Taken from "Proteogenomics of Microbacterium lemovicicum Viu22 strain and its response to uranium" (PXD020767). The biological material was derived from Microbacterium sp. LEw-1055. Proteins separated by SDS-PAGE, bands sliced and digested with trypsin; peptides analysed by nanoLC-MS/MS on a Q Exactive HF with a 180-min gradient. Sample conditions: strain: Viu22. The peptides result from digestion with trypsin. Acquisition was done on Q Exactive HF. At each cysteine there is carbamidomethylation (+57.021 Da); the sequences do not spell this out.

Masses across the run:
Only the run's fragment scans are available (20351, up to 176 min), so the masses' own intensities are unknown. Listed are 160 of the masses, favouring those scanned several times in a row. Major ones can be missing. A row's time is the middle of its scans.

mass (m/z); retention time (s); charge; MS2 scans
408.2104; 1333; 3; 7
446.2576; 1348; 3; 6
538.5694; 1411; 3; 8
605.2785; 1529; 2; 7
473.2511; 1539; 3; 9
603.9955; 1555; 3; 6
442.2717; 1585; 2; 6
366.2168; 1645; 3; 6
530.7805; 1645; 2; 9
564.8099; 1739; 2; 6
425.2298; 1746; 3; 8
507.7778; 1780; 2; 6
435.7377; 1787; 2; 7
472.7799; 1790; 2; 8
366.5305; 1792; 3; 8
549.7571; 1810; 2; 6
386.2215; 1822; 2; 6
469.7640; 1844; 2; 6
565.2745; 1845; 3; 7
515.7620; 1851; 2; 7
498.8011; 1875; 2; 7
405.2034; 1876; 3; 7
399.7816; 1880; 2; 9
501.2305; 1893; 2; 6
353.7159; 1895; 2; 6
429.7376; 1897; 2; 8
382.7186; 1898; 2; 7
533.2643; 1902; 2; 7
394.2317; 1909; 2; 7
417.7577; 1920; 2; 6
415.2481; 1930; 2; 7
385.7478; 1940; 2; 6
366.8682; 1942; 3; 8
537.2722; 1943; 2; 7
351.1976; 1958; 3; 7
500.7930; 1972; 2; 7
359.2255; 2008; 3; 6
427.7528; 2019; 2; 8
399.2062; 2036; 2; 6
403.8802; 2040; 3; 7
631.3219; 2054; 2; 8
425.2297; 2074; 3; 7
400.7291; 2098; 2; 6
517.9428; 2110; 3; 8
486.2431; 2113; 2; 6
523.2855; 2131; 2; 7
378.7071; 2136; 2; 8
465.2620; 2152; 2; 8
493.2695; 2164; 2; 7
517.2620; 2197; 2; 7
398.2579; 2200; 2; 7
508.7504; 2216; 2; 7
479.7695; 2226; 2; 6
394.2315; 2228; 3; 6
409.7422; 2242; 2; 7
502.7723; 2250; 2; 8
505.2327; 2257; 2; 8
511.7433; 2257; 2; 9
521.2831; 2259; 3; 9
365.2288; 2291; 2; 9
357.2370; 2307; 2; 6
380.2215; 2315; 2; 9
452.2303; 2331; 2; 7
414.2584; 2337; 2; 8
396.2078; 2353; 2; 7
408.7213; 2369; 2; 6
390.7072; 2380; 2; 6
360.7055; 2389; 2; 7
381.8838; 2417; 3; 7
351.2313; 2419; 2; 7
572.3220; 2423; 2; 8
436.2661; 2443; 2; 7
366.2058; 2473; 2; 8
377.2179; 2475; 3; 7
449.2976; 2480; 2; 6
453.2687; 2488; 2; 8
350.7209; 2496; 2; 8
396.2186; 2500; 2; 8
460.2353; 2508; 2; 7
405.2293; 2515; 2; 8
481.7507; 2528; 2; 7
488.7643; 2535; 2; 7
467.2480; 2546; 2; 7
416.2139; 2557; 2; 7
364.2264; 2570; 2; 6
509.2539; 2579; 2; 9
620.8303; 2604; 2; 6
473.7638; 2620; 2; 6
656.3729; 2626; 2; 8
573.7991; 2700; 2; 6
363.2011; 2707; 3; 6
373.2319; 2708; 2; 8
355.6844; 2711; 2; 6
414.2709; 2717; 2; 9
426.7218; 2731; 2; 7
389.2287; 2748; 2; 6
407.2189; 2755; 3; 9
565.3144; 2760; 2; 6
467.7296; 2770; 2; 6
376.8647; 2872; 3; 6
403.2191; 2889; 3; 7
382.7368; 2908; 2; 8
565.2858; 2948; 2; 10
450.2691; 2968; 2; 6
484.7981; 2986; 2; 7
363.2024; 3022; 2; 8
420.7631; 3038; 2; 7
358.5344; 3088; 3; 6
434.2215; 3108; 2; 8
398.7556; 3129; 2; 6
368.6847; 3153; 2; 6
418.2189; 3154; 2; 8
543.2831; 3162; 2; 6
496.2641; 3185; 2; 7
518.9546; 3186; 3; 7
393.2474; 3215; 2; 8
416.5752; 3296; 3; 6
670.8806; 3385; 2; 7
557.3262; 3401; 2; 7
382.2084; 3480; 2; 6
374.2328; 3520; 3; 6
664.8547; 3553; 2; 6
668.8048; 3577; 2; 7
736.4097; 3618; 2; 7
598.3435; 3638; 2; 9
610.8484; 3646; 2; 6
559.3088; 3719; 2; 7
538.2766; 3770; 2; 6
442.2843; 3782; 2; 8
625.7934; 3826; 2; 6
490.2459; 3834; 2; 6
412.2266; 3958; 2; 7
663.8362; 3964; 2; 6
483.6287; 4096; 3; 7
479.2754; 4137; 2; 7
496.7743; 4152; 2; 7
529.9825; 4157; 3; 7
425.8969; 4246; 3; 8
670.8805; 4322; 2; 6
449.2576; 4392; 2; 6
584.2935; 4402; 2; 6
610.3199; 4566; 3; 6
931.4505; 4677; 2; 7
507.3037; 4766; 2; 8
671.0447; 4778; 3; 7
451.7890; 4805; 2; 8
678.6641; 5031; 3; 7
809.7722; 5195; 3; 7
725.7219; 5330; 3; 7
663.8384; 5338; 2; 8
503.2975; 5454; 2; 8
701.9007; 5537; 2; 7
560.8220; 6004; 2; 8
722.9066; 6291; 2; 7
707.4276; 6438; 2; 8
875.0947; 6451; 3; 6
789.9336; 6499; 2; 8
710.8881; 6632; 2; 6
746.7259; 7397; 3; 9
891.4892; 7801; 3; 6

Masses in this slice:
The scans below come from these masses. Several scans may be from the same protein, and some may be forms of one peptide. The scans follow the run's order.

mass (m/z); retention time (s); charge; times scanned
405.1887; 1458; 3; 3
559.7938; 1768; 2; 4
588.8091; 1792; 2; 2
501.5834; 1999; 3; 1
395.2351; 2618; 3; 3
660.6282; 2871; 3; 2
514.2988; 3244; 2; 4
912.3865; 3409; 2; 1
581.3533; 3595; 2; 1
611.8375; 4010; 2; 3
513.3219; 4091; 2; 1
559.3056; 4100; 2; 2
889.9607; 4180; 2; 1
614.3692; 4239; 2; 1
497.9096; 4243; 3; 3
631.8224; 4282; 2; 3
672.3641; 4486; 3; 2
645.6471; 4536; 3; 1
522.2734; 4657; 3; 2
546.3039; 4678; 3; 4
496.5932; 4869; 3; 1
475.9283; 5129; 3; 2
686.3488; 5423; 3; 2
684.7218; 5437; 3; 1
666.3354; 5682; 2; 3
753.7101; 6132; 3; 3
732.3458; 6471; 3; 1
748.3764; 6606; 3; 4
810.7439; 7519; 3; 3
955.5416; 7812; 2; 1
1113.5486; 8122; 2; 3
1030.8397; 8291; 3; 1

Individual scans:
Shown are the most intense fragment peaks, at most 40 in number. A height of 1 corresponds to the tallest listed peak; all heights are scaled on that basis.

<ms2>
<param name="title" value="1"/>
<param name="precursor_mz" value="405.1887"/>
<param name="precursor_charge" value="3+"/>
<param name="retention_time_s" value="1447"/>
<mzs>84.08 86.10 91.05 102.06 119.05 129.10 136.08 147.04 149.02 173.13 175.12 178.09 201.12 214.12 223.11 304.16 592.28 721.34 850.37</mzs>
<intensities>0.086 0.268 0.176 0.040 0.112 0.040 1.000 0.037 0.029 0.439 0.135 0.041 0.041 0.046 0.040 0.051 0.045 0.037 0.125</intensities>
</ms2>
Rank 1: YSIEECKER
Confidence in the match: confident, 99%
Other candidates: none close
Annotation: 84.08 -> immonium K-NH3 | 86.10 -> immonium L/I | 102.06 -> immonium E | 136.08 -> immonium Y | 173.13 -> int SI-CO | 175.12 -> y1 | 201.12 -> int SI | 223.11 -> a2 | 304.16 -> y2 | 592.28 -> y4 | 721.34 -> y5 | 850.37 -> y6

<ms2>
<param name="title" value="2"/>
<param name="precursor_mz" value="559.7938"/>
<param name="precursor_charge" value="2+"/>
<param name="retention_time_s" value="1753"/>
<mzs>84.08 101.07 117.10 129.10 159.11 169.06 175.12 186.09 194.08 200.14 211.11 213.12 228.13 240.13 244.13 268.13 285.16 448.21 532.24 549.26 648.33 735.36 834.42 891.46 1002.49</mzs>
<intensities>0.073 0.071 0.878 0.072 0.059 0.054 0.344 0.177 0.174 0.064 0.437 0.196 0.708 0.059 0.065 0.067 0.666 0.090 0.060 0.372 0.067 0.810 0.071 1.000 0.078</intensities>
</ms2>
Rank 1: VQGVSVTGSER
Confidence in the match: confident, 99%
Other candidates: none close
Annotation: 101.07 -> immonium Q | 175.12 -> y1 | 186.09 -> int QG | 200.14 -> a2 | 211.11 -> b2-NH3 | 228.13 -> b2 | 244.13 -> int GVS | 268.13 -> b3-NH3 | 285.16 -> b3 | 448.21 -> y4 | 532.24 -> y5-NH3 | 549.26 -> y5 | 648.33 -> y6 | 735.36 -> y7 | 891.46 -> y9 | 1002.49 -> y10-NH3

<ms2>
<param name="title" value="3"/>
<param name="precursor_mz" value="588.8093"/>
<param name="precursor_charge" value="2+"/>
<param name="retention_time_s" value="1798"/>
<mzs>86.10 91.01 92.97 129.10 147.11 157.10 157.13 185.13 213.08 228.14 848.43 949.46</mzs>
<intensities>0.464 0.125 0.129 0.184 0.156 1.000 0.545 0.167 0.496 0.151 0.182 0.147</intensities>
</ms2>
Rank 1: VGATSTDEAVVK
Confidence in the match: fairly confident, 90%
Other candidates: none close
Annotation: 129.10 -> a2 | 147.11 -> y1 | 157.10 -> b2 | 228.14 -> b3 | 848.43 -> y8

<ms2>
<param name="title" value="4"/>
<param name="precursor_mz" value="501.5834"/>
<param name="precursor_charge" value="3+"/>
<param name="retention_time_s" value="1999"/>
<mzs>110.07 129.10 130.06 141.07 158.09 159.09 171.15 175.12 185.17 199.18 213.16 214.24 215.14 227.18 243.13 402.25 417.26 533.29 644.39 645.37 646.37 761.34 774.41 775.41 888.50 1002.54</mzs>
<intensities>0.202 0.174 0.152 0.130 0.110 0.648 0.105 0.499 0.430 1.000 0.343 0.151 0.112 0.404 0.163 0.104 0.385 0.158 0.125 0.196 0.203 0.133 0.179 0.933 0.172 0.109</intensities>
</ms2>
Rank 1: none found

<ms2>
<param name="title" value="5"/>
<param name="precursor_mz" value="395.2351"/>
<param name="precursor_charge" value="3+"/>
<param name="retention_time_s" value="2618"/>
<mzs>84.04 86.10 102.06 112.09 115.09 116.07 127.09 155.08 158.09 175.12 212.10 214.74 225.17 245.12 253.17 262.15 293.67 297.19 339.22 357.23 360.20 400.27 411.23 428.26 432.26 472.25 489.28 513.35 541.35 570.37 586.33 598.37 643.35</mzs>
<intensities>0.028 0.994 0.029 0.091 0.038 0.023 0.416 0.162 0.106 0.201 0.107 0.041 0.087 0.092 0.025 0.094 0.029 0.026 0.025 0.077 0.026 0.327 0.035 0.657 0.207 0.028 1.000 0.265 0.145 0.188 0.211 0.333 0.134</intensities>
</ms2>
Rank 1: RLSALGPGGLSR
Confidence in the match: confident, 99%
Other candidates: none close
Annotation: 86.10 -> immonium L/I | 112.09 -> immonium R-NH3 | 127.09 -> b2-NH3^2+ | 155.08 -> int GP | 158.09 -> y1-NH3 | 175.12 -> y1 | 212.10 -> int GPG | 245.12 -> y2-NH3 | 253.17 -> b2-NH3 | 262.15 -> y2 | 293.67 -> y6^2+ | 339.22 -> b3-H2O | 357.23 -> b3 | 400.27 -> a4 | 411.23 -> b4-NH3 | 428.26 -> b4 | 432.26 -> y4 | 472.25 -> y5-NH3 | 489.28 -> y5 | 513.35 -> a5 | 541.35 -> b5 | 570.37 -> a6 | 586.33 -> y6 | 598.37 -> b6 | 643.35 -> y7

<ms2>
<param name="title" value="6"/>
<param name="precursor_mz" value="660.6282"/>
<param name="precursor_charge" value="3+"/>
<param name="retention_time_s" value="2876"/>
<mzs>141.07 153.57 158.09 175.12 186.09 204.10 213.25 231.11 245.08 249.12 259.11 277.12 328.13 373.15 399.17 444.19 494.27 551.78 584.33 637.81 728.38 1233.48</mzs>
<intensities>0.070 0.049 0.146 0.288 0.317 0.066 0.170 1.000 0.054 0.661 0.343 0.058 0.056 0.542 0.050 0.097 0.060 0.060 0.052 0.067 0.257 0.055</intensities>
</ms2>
Rank 1: EFNAEDGDDELGSGVNRR
Confidence in the match: fairly confident, 90%
Other candidates: none close
Annotation: 158.09 -> y1-NH3 | 175.12 -> y1 | 245.08 -> int ED | 249.12 -> a2 | 259.11 -> b2-H2O | 277.12 -> b2 | 373.15 -> b3-H2O | 444.19 -> b4-H2O | 494.27 -> y9^2+ | 551.78 -> y10^2+ | 584.33 -> y5-NH3 | 637.81 -> y12^2+ | 728.38 -> y7-NH3

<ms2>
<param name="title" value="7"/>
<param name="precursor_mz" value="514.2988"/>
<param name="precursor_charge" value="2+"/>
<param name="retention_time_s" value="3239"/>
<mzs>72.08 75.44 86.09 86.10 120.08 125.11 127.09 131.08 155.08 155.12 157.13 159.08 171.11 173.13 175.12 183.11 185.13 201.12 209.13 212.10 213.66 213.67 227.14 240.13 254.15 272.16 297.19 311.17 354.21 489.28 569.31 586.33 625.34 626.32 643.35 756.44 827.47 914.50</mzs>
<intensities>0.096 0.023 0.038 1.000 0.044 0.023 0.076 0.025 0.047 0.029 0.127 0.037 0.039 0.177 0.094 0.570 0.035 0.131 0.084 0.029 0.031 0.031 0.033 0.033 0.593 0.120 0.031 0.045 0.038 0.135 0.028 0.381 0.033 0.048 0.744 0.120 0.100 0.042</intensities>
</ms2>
Compared with scan 5, this peptide measures about 156.10 Da lighter. Shared peaks include scan 5's y1, y5, y6 and y7. Moved by the same mass: that scan's b3 to 201.12 (b2 here), b4 to 272.16 (b3 here).
Rank 1: LSALGPGGLSR
Confidence in the match: confident, 99%
Other candidates: none close
Annotation: 86.10 -> immonium L/I | 127.09 -> int GP-CO | 131.08 -> int SA-CO | 155.08 -> int GP | 157.13 -> int AL-CO | 159.08 -> int SA | 171.11 -> int LG | 173.13 -> a2 | 175.12 -> y1 | 183.11 -> b2-H2O | 185.13 -> int AL | 201.12 -> b2 | 212.10 -> int GPG | 254.15 -> b3-H2O | 272.16 -> b3 | 489.28 -> y5 | 569.31 -> y6-NH3 | 586.33 -> y6 | 625.34 -> y7-H2O | 626.32 -> y7-NH3 | 643.35 -> y7 | 756.44 -> y8 | 827.47 -> y9 | 914.50 -> y10

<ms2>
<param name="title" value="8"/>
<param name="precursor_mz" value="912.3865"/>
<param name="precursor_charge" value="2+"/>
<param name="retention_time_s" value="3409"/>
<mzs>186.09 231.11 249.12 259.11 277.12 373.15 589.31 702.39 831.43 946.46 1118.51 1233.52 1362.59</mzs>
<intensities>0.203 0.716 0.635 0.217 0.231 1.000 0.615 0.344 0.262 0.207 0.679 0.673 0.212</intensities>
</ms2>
Rank 1: EFNAEDGDDELGSGVNR
Confidence in the match: confident, 99%
Other candidates: none close
Annotation: 186.09 -> int NA | 249.12 -> a2 | 259.11 -> b2-H2O | 277.12 -> b2 | 373.15 -> b3-H2O | 589.31 -> y6 | 702.39 -> y7 | 831.43 -> y8 | 946.46 -> y9 | 1118.51 -> y11 | 1233.52 -> y12 | 1362.59 -> y13

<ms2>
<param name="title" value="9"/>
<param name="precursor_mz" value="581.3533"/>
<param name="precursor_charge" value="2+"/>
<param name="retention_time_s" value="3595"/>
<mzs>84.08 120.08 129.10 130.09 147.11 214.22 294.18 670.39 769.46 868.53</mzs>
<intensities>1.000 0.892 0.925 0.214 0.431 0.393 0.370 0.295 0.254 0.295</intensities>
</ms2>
Rank 1: RVTEIAVVFK
Confidence in the match: fairly confident, 90%
Other candidates: none close
Annotation: 84.08 -> immonium K-NH3 | 120.08 -> immonium F | 129.10 -> y1-H2O | 130.09 -> y1-NH3 | 147.11 -> y1 | 294.18 -> y2 | 670.39 -> b6 | 769.46 -> b7 | 868.53 -> b8

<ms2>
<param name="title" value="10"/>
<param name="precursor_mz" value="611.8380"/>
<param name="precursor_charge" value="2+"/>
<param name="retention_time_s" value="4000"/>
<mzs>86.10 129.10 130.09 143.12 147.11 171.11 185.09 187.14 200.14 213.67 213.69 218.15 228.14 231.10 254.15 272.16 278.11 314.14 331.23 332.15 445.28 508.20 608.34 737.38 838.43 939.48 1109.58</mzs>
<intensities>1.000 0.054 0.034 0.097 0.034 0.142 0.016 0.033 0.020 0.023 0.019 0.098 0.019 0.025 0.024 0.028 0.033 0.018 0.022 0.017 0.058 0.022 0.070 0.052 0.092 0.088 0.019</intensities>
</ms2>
Rank 1: LGLTTEYNIAK
Confidence in the match: confident, 99%
Other candidates: none close
Annotation: 86.10 -> immonium L/I | 129.10 -> y1-H2O | 130.09 -> y1-NH3 | 143.12 -> a2 | 147.11 -> y1 | 171.11 -> b2 | 200.14 -> y2-H2O | 218.15 -> y2 | 228.14 -> int NI | 231.10 -> int TE | 254.15 -> int GLT-H2O | 272.16 -> int GLT | 278.11 -> int YN | 314.14 -> int TTE-H2O | 331.23 -> y3 | 332.15 -> int TTE | 445.28 -> y4 | 508.20 -> int TEYN | 608.34 -> y5 | 737.38 -> y6 | 838.43 -> y7 | 939.48 -> y8 | 1109.58 -> y10

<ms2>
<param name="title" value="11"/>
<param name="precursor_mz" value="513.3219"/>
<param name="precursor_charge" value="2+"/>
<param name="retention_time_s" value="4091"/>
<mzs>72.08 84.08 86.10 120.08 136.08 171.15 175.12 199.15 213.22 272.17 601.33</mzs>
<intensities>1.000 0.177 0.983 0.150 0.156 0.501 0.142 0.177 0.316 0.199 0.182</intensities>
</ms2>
Rank 1: VVLLTVEPR
Confidence in the match: confident, 99%
Other candidates: none close
Annotation: 72.08 -> immonium V | 86.10 -> immonium L/I | 171.15 -> a2 | 175.12 -> y1 | 199.15 -> b2 | 272.17 -> y2 | 601.33 -> y5

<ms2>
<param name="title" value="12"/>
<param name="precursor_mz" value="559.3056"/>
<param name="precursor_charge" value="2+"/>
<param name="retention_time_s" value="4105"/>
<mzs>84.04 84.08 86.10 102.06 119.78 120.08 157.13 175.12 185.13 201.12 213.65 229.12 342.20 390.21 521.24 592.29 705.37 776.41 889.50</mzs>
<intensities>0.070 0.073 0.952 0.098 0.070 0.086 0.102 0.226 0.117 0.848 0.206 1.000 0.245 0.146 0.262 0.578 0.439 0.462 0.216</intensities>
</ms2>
Rank 1: VELAIAMSGAR
Confidence in the match: confident, 99%
Other candidates: none close
Annotation: 84.04 -> immonium E-H2O | 86.10 -> immonium L/I | 102.06 -> immonium E | 157.13 -> int LA-CO | 175.12 -> y1 | 185.13 -> int LA | 201.12 -> a2 | 229.12 -> b2 | 342.20 -> b3 | 390.21 -> y4 | 521.24 -> y5 | 592.29 -> y6 | 705.37 -> y7 | 776.41 -> y8 | 889.50 -> y9

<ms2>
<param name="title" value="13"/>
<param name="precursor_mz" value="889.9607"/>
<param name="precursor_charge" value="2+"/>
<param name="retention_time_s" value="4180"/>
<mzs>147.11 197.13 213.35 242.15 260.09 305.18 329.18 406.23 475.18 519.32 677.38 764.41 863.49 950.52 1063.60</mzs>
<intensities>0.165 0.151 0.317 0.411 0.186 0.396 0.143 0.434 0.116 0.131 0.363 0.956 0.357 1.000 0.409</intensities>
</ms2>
Rank 1: GALSDGSQLSVSGTLTGTK
Confidence in the match: confident, 99%
Other candidates: none close
Annotation: 147.11 -> y1 | 242.15 -> b3 | 260.09 -> int SDG | 305.18 -> y3 | 329.18 -> b4 | 406.23 -> y4 | 519.32 -> y5 | 677.38 -> y7 | 764.41 -> y8 | 863.49 -> y9 | 950.52 -> y10 | 1063.60 -> y11

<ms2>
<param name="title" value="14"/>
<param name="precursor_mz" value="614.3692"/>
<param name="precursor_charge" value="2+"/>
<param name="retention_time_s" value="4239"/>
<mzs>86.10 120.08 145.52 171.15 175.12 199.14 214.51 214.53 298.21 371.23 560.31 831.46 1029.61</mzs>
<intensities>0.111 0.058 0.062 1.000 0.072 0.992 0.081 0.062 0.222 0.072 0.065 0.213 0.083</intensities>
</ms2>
Rank 1: VVVVTAVDNLAK
Confidence in the match: fairly confident, 90%
Other candidates: none close
Annotation: 86.10 -> immonium L/I | 171.15 -> a2 | 199.14 -> b2 | 298.21 -> b3 | 560.31 -> y5 | 831.46 -> y8

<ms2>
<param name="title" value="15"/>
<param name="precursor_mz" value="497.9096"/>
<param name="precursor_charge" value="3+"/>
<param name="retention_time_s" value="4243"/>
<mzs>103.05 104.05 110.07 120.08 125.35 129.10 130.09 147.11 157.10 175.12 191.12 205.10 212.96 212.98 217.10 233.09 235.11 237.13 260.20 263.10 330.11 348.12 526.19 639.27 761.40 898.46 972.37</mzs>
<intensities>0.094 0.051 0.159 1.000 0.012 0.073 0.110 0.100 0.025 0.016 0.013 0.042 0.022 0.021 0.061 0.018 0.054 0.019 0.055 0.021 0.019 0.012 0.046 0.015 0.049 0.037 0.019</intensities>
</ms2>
Rank 1: FDTMVHSADDILK
Confidence in the match: fairly confident, 90%
Other candidates: none close
Annotation: 104.05 -> immonium M | 110.07 -> immonium H | 120.08 -> immonium F | 129.10 -> y1-H2O | 130.09 -> y1-NH3 | 147.11 -> y1 | 205.10 -> int TM-CO | 233.09 -> int TM | 235.11 -> a2 | 237.13 -> int VH | 260.20 -> y2 | 263.10 -> b2 | 330.11 -> int DTM-H2O | 348.12 -> int DTM | 761.40 -> y7 | 898.46 -> y8

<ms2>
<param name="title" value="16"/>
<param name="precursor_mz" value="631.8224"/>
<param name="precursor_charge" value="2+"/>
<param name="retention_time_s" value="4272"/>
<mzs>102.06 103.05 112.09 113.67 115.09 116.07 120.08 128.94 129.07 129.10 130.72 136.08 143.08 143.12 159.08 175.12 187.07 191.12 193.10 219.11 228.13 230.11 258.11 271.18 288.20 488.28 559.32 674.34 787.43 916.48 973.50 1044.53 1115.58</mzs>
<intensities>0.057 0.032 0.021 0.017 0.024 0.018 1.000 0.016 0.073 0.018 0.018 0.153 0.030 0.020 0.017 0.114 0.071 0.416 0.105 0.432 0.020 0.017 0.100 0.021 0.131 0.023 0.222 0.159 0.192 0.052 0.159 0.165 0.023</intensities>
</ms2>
Rank 1: FAAGELDAAELR
Confidence in the match: confident, 99%
Other candidates: none close
Annotation: 102.06 -> immonium E | 112.09 -> immonium R-NH3 | 115.09 -> int AA-CO | 120.08 -> immonium F | 129.07 -> int AG | 143.08 -> int AA | 159.08 -> int GE-CO | 175.12 -> y1 | 187.07 -> int GE | 191.12 -> a2 | 219.11 -> b2 | 258.11 -> int AGE | 271.18 -> y2-NH3 | 288.20 -> y2 | 488.28 -> y4 | 559.32 -> y5 | 674.34 -> y6 | 787.43 -> y7 | 916.48 -> y8 | 973.50 -> y9 | 1044.53 -> y10 | 1115.58 -> y11

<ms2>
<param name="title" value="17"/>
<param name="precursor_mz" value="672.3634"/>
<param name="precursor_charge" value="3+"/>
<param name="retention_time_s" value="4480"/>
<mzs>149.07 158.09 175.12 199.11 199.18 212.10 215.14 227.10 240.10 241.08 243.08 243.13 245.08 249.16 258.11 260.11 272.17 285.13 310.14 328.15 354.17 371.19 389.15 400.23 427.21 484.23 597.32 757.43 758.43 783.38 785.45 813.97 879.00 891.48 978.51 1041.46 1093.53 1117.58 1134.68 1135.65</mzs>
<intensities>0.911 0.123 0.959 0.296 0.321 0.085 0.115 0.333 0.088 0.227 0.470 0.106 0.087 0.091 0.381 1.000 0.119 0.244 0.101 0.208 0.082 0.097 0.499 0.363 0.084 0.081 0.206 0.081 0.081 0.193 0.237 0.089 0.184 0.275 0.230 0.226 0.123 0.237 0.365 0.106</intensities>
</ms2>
Rank 1: MQELYAQPIRPELVTAR
Confidence in the match: fairly confident, 90%
Other candidates: none close
Annotation: 158.09 -> y1-NH3 | 175.12 -> y1 | 243.08 -> b2-NH3 | 260.11 -> b2 | 371.19 -> int QEL | 389.15 -> b3 | 757.43 -> y13^2+ | 785.45 -> y7 | 813.97 -> y14^2+ | 1134.68 -> y10-NH3

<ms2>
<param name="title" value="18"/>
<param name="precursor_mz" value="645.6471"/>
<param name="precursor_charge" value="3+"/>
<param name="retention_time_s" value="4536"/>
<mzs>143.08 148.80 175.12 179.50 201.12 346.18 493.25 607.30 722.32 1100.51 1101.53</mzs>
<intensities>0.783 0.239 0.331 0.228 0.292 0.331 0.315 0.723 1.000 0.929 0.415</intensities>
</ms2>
Rank 1: AAEIRLDTDDIDNFGNR
Confidence in the match: fairly confident, 90%
Other candidates: none close
Annotation: 143.08 -> b2 | 175.12 -> y1 | 346.18 -> y3 | 493.25 -> y4 | 607.30 -> y5 | 722.32 -> y6 | 1100.51 -> b10

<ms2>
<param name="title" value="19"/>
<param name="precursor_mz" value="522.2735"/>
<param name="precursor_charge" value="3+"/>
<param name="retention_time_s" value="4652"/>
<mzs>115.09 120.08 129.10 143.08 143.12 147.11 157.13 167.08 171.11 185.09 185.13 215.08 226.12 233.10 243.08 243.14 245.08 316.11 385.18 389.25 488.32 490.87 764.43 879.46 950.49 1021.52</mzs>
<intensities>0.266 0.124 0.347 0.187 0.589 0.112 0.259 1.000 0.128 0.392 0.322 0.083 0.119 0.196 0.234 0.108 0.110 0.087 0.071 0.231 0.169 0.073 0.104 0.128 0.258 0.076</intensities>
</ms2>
Rank 1: EMGLLAADEFVNKK
Confidence in the match: confident, 99%
Other candidates: none close
Annotation: 120.08 -> immonium F | 129.10 -> y1-H2O | 147.11 -> y1 | 233.10 -> a2 | 243.08 -> b2-H2O | 389.25 -> y3 | 488.32 -> y4 | 764.43 -> y6 | 879.46 -> y7 | 950.49 -> y8 | 1021.52 -> y9

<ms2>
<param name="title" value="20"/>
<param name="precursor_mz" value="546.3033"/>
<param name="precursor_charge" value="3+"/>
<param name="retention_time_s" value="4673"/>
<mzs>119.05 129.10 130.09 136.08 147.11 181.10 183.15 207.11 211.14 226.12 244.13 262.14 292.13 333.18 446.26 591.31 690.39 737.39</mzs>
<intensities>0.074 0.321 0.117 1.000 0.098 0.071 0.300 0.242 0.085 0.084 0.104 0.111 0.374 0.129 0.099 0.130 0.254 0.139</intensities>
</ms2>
Rank 1: AYDKLVPIYQIADK
Confidence in the match: confident, 99%
Other candidates: none close
Annotation: 129.10 -> y1-H2O | 130.09 -> y1-NH3 | 136.08 -> immonium Y | 147.11 -> y1 | 183.15 -> int PI-CO | 207.11 -> a2 | 211.14 -> int PI | 244.13 -> y2-H2O | 262.14 -> y2 | 292.13 -> int YQ | 333.18 -> y3 | 446.26 -> y4 | 591.31 -> b5 | 690.39 -> b6 | 737.39 -> y6

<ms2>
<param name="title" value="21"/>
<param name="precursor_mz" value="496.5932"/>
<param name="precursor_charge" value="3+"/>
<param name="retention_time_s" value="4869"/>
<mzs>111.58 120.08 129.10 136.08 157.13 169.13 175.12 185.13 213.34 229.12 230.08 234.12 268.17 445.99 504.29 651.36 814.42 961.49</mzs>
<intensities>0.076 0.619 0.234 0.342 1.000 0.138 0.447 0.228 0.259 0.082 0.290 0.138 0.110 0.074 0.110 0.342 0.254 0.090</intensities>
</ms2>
Rank 1: ALLDNFYFNSKR
Confidence in the match: confident, 99%
Other candidates: none close
Annotation: 120.08 -> immonium F | 136.08 -> immonium Y | 157.13 -> a2 | 175.12 -> y1 | 185.13 -> b2 | 229.12 -> int LD | 230.08 -> int DN | 504.29 -> y4 | 651.36 -> y5 | 814.42 -> y6 | 961.49 -> y7

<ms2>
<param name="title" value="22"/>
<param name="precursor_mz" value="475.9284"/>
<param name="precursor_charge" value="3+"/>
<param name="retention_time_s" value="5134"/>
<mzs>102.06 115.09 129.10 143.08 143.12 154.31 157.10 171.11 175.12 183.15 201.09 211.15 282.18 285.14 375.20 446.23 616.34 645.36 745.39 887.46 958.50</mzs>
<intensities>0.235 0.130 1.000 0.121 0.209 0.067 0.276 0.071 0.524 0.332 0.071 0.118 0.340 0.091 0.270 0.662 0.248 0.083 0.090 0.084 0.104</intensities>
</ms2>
Rank 1: GVTPLAAAEGLAAER
Confidence in the match: confident, 99%
Other candidates: none close
Annotation: 102.06 -> immonium E | 115.09 -> int AA-CO | 129.10 -> a2 | 143.08 -> int AA | 143.12 -> int GL-CO | 157.10 -> b2 | 171.11 -> int GL | 175.12 -> y1 | 183.15 -> int PL-CO | 201.09 -> int AE | 211.15 -> int PL | 282.18 -> int PLA | 375.20 -> y3 | 446.23 -> y4 | 616.34 -> y6 | 745.39 -> y7 | 887.46 -> y9 | 958.50 -> y10

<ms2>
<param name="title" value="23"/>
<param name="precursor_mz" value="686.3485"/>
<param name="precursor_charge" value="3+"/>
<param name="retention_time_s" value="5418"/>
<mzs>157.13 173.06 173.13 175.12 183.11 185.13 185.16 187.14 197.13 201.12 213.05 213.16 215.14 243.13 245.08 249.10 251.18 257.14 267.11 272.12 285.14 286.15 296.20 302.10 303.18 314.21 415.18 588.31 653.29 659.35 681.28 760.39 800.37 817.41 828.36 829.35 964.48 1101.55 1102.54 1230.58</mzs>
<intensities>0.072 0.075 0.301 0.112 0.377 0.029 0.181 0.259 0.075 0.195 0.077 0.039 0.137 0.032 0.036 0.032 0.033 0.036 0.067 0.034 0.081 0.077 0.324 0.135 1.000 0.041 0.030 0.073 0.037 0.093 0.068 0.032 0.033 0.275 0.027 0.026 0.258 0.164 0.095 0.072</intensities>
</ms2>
Rank 1: VTLVGDELEHFGTAGLDQR
Confidence in the match: confident, 99%
Other candidates: none close
Annotation: 173.06 -> int GD | 173.13 -> a2 | 175.12 -> y1 | 183.11 -> b2-H2O | 185.16 -> int LV-CO | 187.14 -> int TL-CO | 197.13 -> int TL-H2O | 201.12 -> b2 | 213.16 -> int LV | 215.14 -> int TL | 243.13 -> int EL | 245.08 -> int DE | 249.10 -> int EH-H2O | 257.14 -> y4-H2O^2+ | 267.11 -> int EH | 272.12 -> int VGD | 285.14 -> int HF | 286.15 -> y2-NH3 | 296.20 -> b3-H2O | 302.10 -> int GDE | 303.18 -> y2 | 314.21 -> b3 | 415.18 -> int GDEL | 588.31 -> y5 | 659.35 -> y6 | 760.39 -> y7 | 817.41 -> y8 | 964.48 -> y9 | 1101.55 -> y10 | 1230.58 -> y11

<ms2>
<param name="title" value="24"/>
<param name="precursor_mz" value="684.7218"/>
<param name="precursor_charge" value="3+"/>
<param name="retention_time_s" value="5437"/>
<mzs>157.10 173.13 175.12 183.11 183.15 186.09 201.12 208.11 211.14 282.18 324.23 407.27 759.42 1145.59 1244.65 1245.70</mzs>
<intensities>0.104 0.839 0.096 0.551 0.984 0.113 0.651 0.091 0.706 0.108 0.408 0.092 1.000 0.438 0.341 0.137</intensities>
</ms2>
Rank 1: VTVGQPILVGTLDPKEVMR
Confidence in the match: fairly confident, 90%
Other candidates: none close
Annotation: 157.10 -> int VG | 173.13 -> a2 | 175.12 -> y1 | 183.11 -> b2-H2O | 183.15 -> int PI-CO | 186.09 -> int GQ | 201.12 -> b2 | 211.14 -> int PI | 282.18 -> b3-H2O | 324.23 -> int PIL | 759.42 -> y6 | 1145.59 -> y10 | 1244.65 -> y11

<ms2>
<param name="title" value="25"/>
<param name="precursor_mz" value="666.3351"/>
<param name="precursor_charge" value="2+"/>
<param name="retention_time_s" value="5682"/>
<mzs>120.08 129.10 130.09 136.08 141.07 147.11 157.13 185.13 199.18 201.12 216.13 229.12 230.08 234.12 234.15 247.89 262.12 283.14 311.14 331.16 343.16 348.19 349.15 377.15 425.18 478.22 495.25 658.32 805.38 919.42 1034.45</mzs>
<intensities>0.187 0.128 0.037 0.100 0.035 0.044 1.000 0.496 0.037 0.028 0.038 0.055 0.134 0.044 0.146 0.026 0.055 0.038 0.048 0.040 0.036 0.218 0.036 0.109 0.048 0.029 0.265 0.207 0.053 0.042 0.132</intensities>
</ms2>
Against scan 21, the neutral mass is about 156.10 Da lighter. Shared peaks include that scan's b2. Shifted by that mass: that scan's y4 to 348.19 (y3 here), y5 to 495.25 (y4 here), y6 to 658.32 (y5 here), y7 to 805.38 (y6 here).
Rank 1: ALLDNFYFNSK
Confidence in the match: confident, 99%
Other candidates: none close
Annotation: 120.08 -> immonium F | 129.10 -> y1-H2O | 130.09 -> y1-NH3 | 136.08 -> immonium Y | 147.11 -> y1 | 157.13 -> a2 | 185.13 -> b2 | 201.12 -> int LD-CO | 216.13 -> y2-H2O | 229.12 -> int LD | 230.08 -> int DN | 234.12 -> int NF-CO | 234.15 -> y2 | 262.12 -> int NF | 283.14 -> int FY-CO | 311.14 -> int FY | 331.16 -> y3-NH3 | 343.16 -> int LDN | 348.19 -> y3 | 349.15 -> int FNS | 377.15 -> int DNF | 425.18 -> int NFY | 478.22 -> y4-NH3 | 495.25 -> y4 | 658.32 -> y5 | 805.38 -> y6 | 919.42 -> y7 | 1034.45 -> y8

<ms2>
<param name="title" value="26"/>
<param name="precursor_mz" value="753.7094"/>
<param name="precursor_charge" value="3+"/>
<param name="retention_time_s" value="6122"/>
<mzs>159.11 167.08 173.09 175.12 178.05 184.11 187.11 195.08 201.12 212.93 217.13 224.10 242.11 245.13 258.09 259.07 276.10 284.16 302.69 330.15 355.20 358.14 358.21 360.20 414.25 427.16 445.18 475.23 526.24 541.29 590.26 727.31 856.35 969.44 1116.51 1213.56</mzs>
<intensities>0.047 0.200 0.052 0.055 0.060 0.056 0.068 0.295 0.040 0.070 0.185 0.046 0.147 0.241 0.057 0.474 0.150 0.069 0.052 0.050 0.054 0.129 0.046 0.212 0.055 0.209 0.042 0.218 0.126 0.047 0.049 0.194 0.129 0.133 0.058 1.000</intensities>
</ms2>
Rank 1: QM[+15.9949]VSVATSLIPFLEHDDANR
Confidence in the match: confident, 99%
Other candidates: none close
Annotation: 159.11 -> int VS-CO | 173.09 -> int AT | 175.12 -> y1 | 187.11 -> int VS | 201.12 -> int SL | 217.13 -> int PF-CO | 245.13 -> int PF | 258.09 -> b2-H2O | 259.07 -> b2-NH3 | 276.10 -> b2 | 358.14 -> b3-NH3 | 358.21 -> int IPF | 360.20 -> y3 | 445.18 -> b4-NH3 | 475.23 -> y4 | 590.26 -> y5 | 727.31 -> y6 | 856.35 -> y7 | 969.44 -> y8 | 1116.51 -> y9 | 1213.56 -> y10

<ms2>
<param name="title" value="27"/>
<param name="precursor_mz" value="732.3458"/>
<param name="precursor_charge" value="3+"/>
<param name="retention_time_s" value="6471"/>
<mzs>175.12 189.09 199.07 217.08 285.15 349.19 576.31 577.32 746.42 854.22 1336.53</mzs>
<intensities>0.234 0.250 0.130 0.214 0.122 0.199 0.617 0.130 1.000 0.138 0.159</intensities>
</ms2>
Rank 1: DTDDDAFRAAEELGINISSR
Confidence in the match: fairly confident, 90%
Other candidates: none close
Annotation: 175.12 -> y1 | 189.09 -> a2 | 199.07 -> b2-H2O | 217.08 -> b2 | 285.15 -> int GIN | 349.19 -> y3 | 576.31 -> y5 | 746.42 -> y7 | 1336.53 -> b12

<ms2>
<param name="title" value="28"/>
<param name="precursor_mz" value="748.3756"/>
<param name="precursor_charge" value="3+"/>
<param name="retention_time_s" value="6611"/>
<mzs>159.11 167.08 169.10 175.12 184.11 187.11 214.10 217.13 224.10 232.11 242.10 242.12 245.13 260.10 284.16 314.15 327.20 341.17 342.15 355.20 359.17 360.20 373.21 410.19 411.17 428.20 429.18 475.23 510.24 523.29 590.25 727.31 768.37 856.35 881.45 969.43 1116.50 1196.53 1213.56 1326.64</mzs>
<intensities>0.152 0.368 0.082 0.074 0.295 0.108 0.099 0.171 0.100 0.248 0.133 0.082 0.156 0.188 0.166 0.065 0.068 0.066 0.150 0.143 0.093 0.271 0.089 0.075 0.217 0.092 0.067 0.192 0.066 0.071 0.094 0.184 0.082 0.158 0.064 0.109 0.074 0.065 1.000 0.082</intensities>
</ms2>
Relative to scan 26, the neutral mass is about 16.00 Da lighter. Recurring here: that scan's y3, y4, y5, y6, y7, y8, y9 and y10. Shifted by that mass: that scan's b2 to 260.10.
Rank 1: QMVSVATSLIPFLEHDDANR
Confidence in the match: confident, 99%
Other candidates: none close
Annotation: 159.11 -> int VS-CO | 169.10 -> int VS-H2O | 175.12 -> y1 | 187.11 -> int VS | 217.13 -> int PF-CO | 232.11 -> a2 | 242.10 -> b2-H2O | 245.13 -> int PF | 260.10 -> b2 | 341.17 -> b3-H2O | 342.15 -> b3-NH3 | 359.17 -> b3 | 360.20 -> y3 | 373.21 -> int ATSL | 428.20 -> b4-H2O | 429.18 -> b4-NH3 | 475.23 -> y4 | 590.25 -> y5 | 727.31 -> y6 | 856.35 -> y7 | 969.43 -> y8 | 1116.50 -> y9 | 1196.53 -> y10-NH3 | 1213.56 -> y10 | 1326.64 -> y11

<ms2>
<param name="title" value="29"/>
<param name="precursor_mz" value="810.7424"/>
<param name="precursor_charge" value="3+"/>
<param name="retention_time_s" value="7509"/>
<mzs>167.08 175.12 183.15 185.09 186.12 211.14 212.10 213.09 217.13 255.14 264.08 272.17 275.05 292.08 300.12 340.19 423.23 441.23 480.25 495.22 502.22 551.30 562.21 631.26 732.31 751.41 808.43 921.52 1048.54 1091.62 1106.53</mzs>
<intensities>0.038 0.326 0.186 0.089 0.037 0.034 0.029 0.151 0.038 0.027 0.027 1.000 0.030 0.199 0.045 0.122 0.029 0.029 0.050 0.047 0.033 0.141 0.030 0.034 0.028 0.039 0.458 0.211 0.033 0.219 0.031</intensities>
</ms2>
Rank 1: MCPIETPEGPNIGLIGSLASFAR
Confidence in the match: confident, 99%
Other candidates: none close
Annotation: 175.12 -> y1 | 183.15 -> int PI-CO | 211.14 -> int PI | 212.10 -> int PN | 264.08 -> a2 | 292.08 -> b2 | 340.19 -> int PIE | 441.23 -> int PIET | 480.25 -> y4 | 502.22 -> b4 | 551.30 -> y5 | 631.26 -> b5 | 732.31 -> b6 | 751.41 -> y7 | 808.43 -> y8 | 921.52 -> y9 | 1091.62 -> y11

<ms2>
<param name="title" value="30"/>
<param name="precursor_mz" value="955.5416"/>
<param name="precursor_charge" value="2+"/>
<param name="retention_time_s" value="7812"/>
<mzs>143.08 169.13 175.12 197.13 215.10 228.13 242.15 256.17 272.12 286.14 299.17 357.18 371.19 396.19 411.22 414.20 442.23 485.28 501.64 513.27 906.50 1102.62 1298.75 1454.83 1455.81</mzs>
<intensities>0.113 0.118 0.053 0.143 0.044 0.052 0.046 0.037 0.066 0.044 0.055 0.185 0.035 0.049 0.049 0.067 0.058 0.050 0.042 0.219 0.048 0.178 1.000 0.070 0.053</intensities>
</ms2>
Rank 1: AAVDVGVPVPVLAASLFER
Confidence in the match: confident, 99%
Other candidates: none close
Annotation: 143.08 -> b2 | 169.13 -> int VP-CO | 175.12 -> y1 | 197.13 -> int VP | 215.10 -> int VD | 242.15 -> b3 | 256.17 -> int VGV | 272.12 -> int DVG | 286.14 -> int AVD | 357.18 -> b4 | 371.19 -> int VDVG | 485.28 -> a6 | 513.27 -> b6 | 906.50 -> y8 | 1102.62 -> y10 | 1298.75 -> y12 | 1454.83 -> y14

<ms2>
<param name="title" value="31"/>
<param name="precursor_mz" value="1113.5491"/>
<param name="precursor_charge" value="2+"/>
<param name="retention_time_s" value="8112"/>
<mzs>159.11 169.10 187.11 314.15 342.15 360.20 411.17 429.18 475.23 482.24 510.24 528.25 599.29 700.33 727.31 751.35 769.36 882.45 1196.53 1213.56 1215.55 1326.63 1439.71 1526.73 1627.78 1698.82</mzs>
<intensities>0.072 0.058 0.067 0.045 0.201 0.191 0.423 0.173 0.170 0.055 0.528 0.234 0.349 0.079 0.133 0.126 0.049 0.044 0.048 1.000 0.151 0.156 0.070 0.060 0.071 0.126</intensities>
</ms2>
Compared with scan 28, the neutral mass is about 17.02 Da lighter. Shared peaks include that scan's y3, y4, y6, y10 and y11. Moved by the same mass: scan 28's b3 to 342.15.
Rank 1: [-17.0265]-QMVSVATSLIPFLEHDDANR
Confidence in the match: confident, 99%
Other candidates: none close
Annotation: 159.11 -> int VS-CO | 169.10 -> int VS-H2O | 187.11 -> int VS | 314.15 -> a3 | 342.15 -> b3 | 360.20 -> y3 | 411.17 -> b4-H2O | 429.18 -> b4 | 475.23 -> y4 | 510.24 -> b5-H2O | 528.25 -> b5 | 599.29 -> b6 | 700.33 -> b7 | 727.31 -> y6 | 769.36 -> b8-H2O | 882.45 -> b9-H2O | 1196.53 -> y10-NH3 | 1213.56 -> y10 | 1326.63 -> y11 | 1439.71 -> y12 | 1526.73 -> y13 | 1627.78 -> y14 | 1698.82 -> y15

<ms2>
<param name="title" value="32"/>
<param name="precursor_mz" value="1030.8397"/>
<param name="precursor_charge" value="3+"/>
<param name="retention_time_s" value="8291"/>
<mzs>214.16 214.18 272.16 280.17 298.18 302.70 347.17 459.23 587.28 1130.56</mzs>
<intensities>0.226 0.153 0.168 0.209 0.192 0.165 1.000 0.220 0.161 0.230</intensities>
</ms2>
Rank 1: VATPVFDGAFEDEIAGLLDSTIPNRDGDR
Confidence in the match: tentative, 60%
Other candidates: anything else (tentative, 40%)
Annotation: 272.16 -> b3 | 280.17 -> int TPV-H2O | 298.18 -> int TPV | 347.17 -> y3 | 459.23 -> int PVFD | 1130.56 -> y10

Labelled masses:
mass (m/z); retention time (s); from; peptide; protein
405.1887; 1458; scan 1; YSIEECKER; rpoB
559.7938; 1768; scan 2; VQGVSVTGSER; Aldehyde dehydrogenase family protein (A0A4Y3QP49)
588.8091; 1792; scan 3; VGATSTDEAVVK; -
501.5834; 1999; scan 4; unlabelled; -
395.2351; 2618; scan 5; RLSALGPGGLSR; rpoB
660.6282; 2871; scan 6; EFNAEDGDDELGSGVNRR; rpoB
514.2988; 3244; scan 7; LSALGPGGLSR; rpoB
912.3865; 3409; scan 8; EFNAEDGDDELGSGVNR; rpoB
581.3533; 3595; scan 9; RVTEIAVVFK; zwf
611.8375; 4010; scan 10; LGLTTEYNIAK; -
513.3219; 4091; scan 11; VVLLTVEPR; -
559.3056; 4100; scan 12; VELAIAMSGAR; -
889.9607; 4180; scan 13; GALSDGSQLSVSGTLTGTK; -
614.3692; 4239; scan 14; VVVVTAVDNLAK; -
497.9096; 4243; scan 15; FDTMVHSADDILK; -
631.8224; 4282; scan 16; FAAGELDAAELR; -
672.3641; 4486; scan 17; MQELYAQPIRPELVTAR; -
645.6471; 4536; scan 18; AAEIRLDTDDIDNFGNR; rpoB
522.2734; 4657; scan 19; EMGLLAADEFVNKK; Aldehyde dehydrogenase family protein (A0A4Y3QP49)
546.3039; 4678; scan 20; AYDKLVPIYQIADK; -
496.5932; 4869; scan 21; ALLDNFYFNSKR; rpoB
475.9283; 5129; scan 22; GVTPLAAAEGLAAER; Leucine dehydrogenase (A0A4Y3QLJ8)
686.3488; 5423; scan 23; VTLVGDELEHFGTAGLDQR; -
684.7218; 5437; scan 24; VTVGQPILVGTLDPKEVMR; -
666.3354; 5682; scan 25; ALLDNFYFNSK; rpoB
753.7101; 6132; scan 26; QM[+15.9949]VSVATSLIPFLEHDDANR; rpoB
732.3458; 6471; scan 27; DTDDDAFRAAEELGINISSR; rpoB
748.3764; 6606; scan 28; QMVSVATSLIPFLEHDDANR; rpoB
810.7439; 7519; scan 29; MCPIETPEGPNIGLIGSLASFAR; rpoB
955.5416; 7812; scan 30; AAVDVGVPVPVLAASLFER; -
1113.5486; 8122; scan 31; [-17.0265]-QMVSVATSLIPFLEHDDANR; rpoB
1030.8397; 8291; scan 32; VATPVFDGAFEDEIAGLLDSTIPNRDGDR (uncertain); a variant or close relative of rpoB, if the peptide is right

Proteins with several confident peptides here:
- Scans 1, 5, 6, 7, 8, 18, 21, 25, 26, 27, 28, 29 and 31: 11 peptides of DNA-directed RNA polymerase subunit beta (rpoB, A0A4Y3QKB9, Microbacterium testaceum). These scans cover residues 105-113, 282-293, 349-365, 443-454, 472-494, 575-594, 842-859 and 1137-1156 of its 1165 residues. Scan 32 may belong here too.
- Scans 2 and 19: 2 peptides of Aldehyde dehydrogenase family protein (MTE01_23880, A0A4Y3QP49, Microbacterium testaceum). These scans cover residues 201-211 and 435-448 of its 453 residues.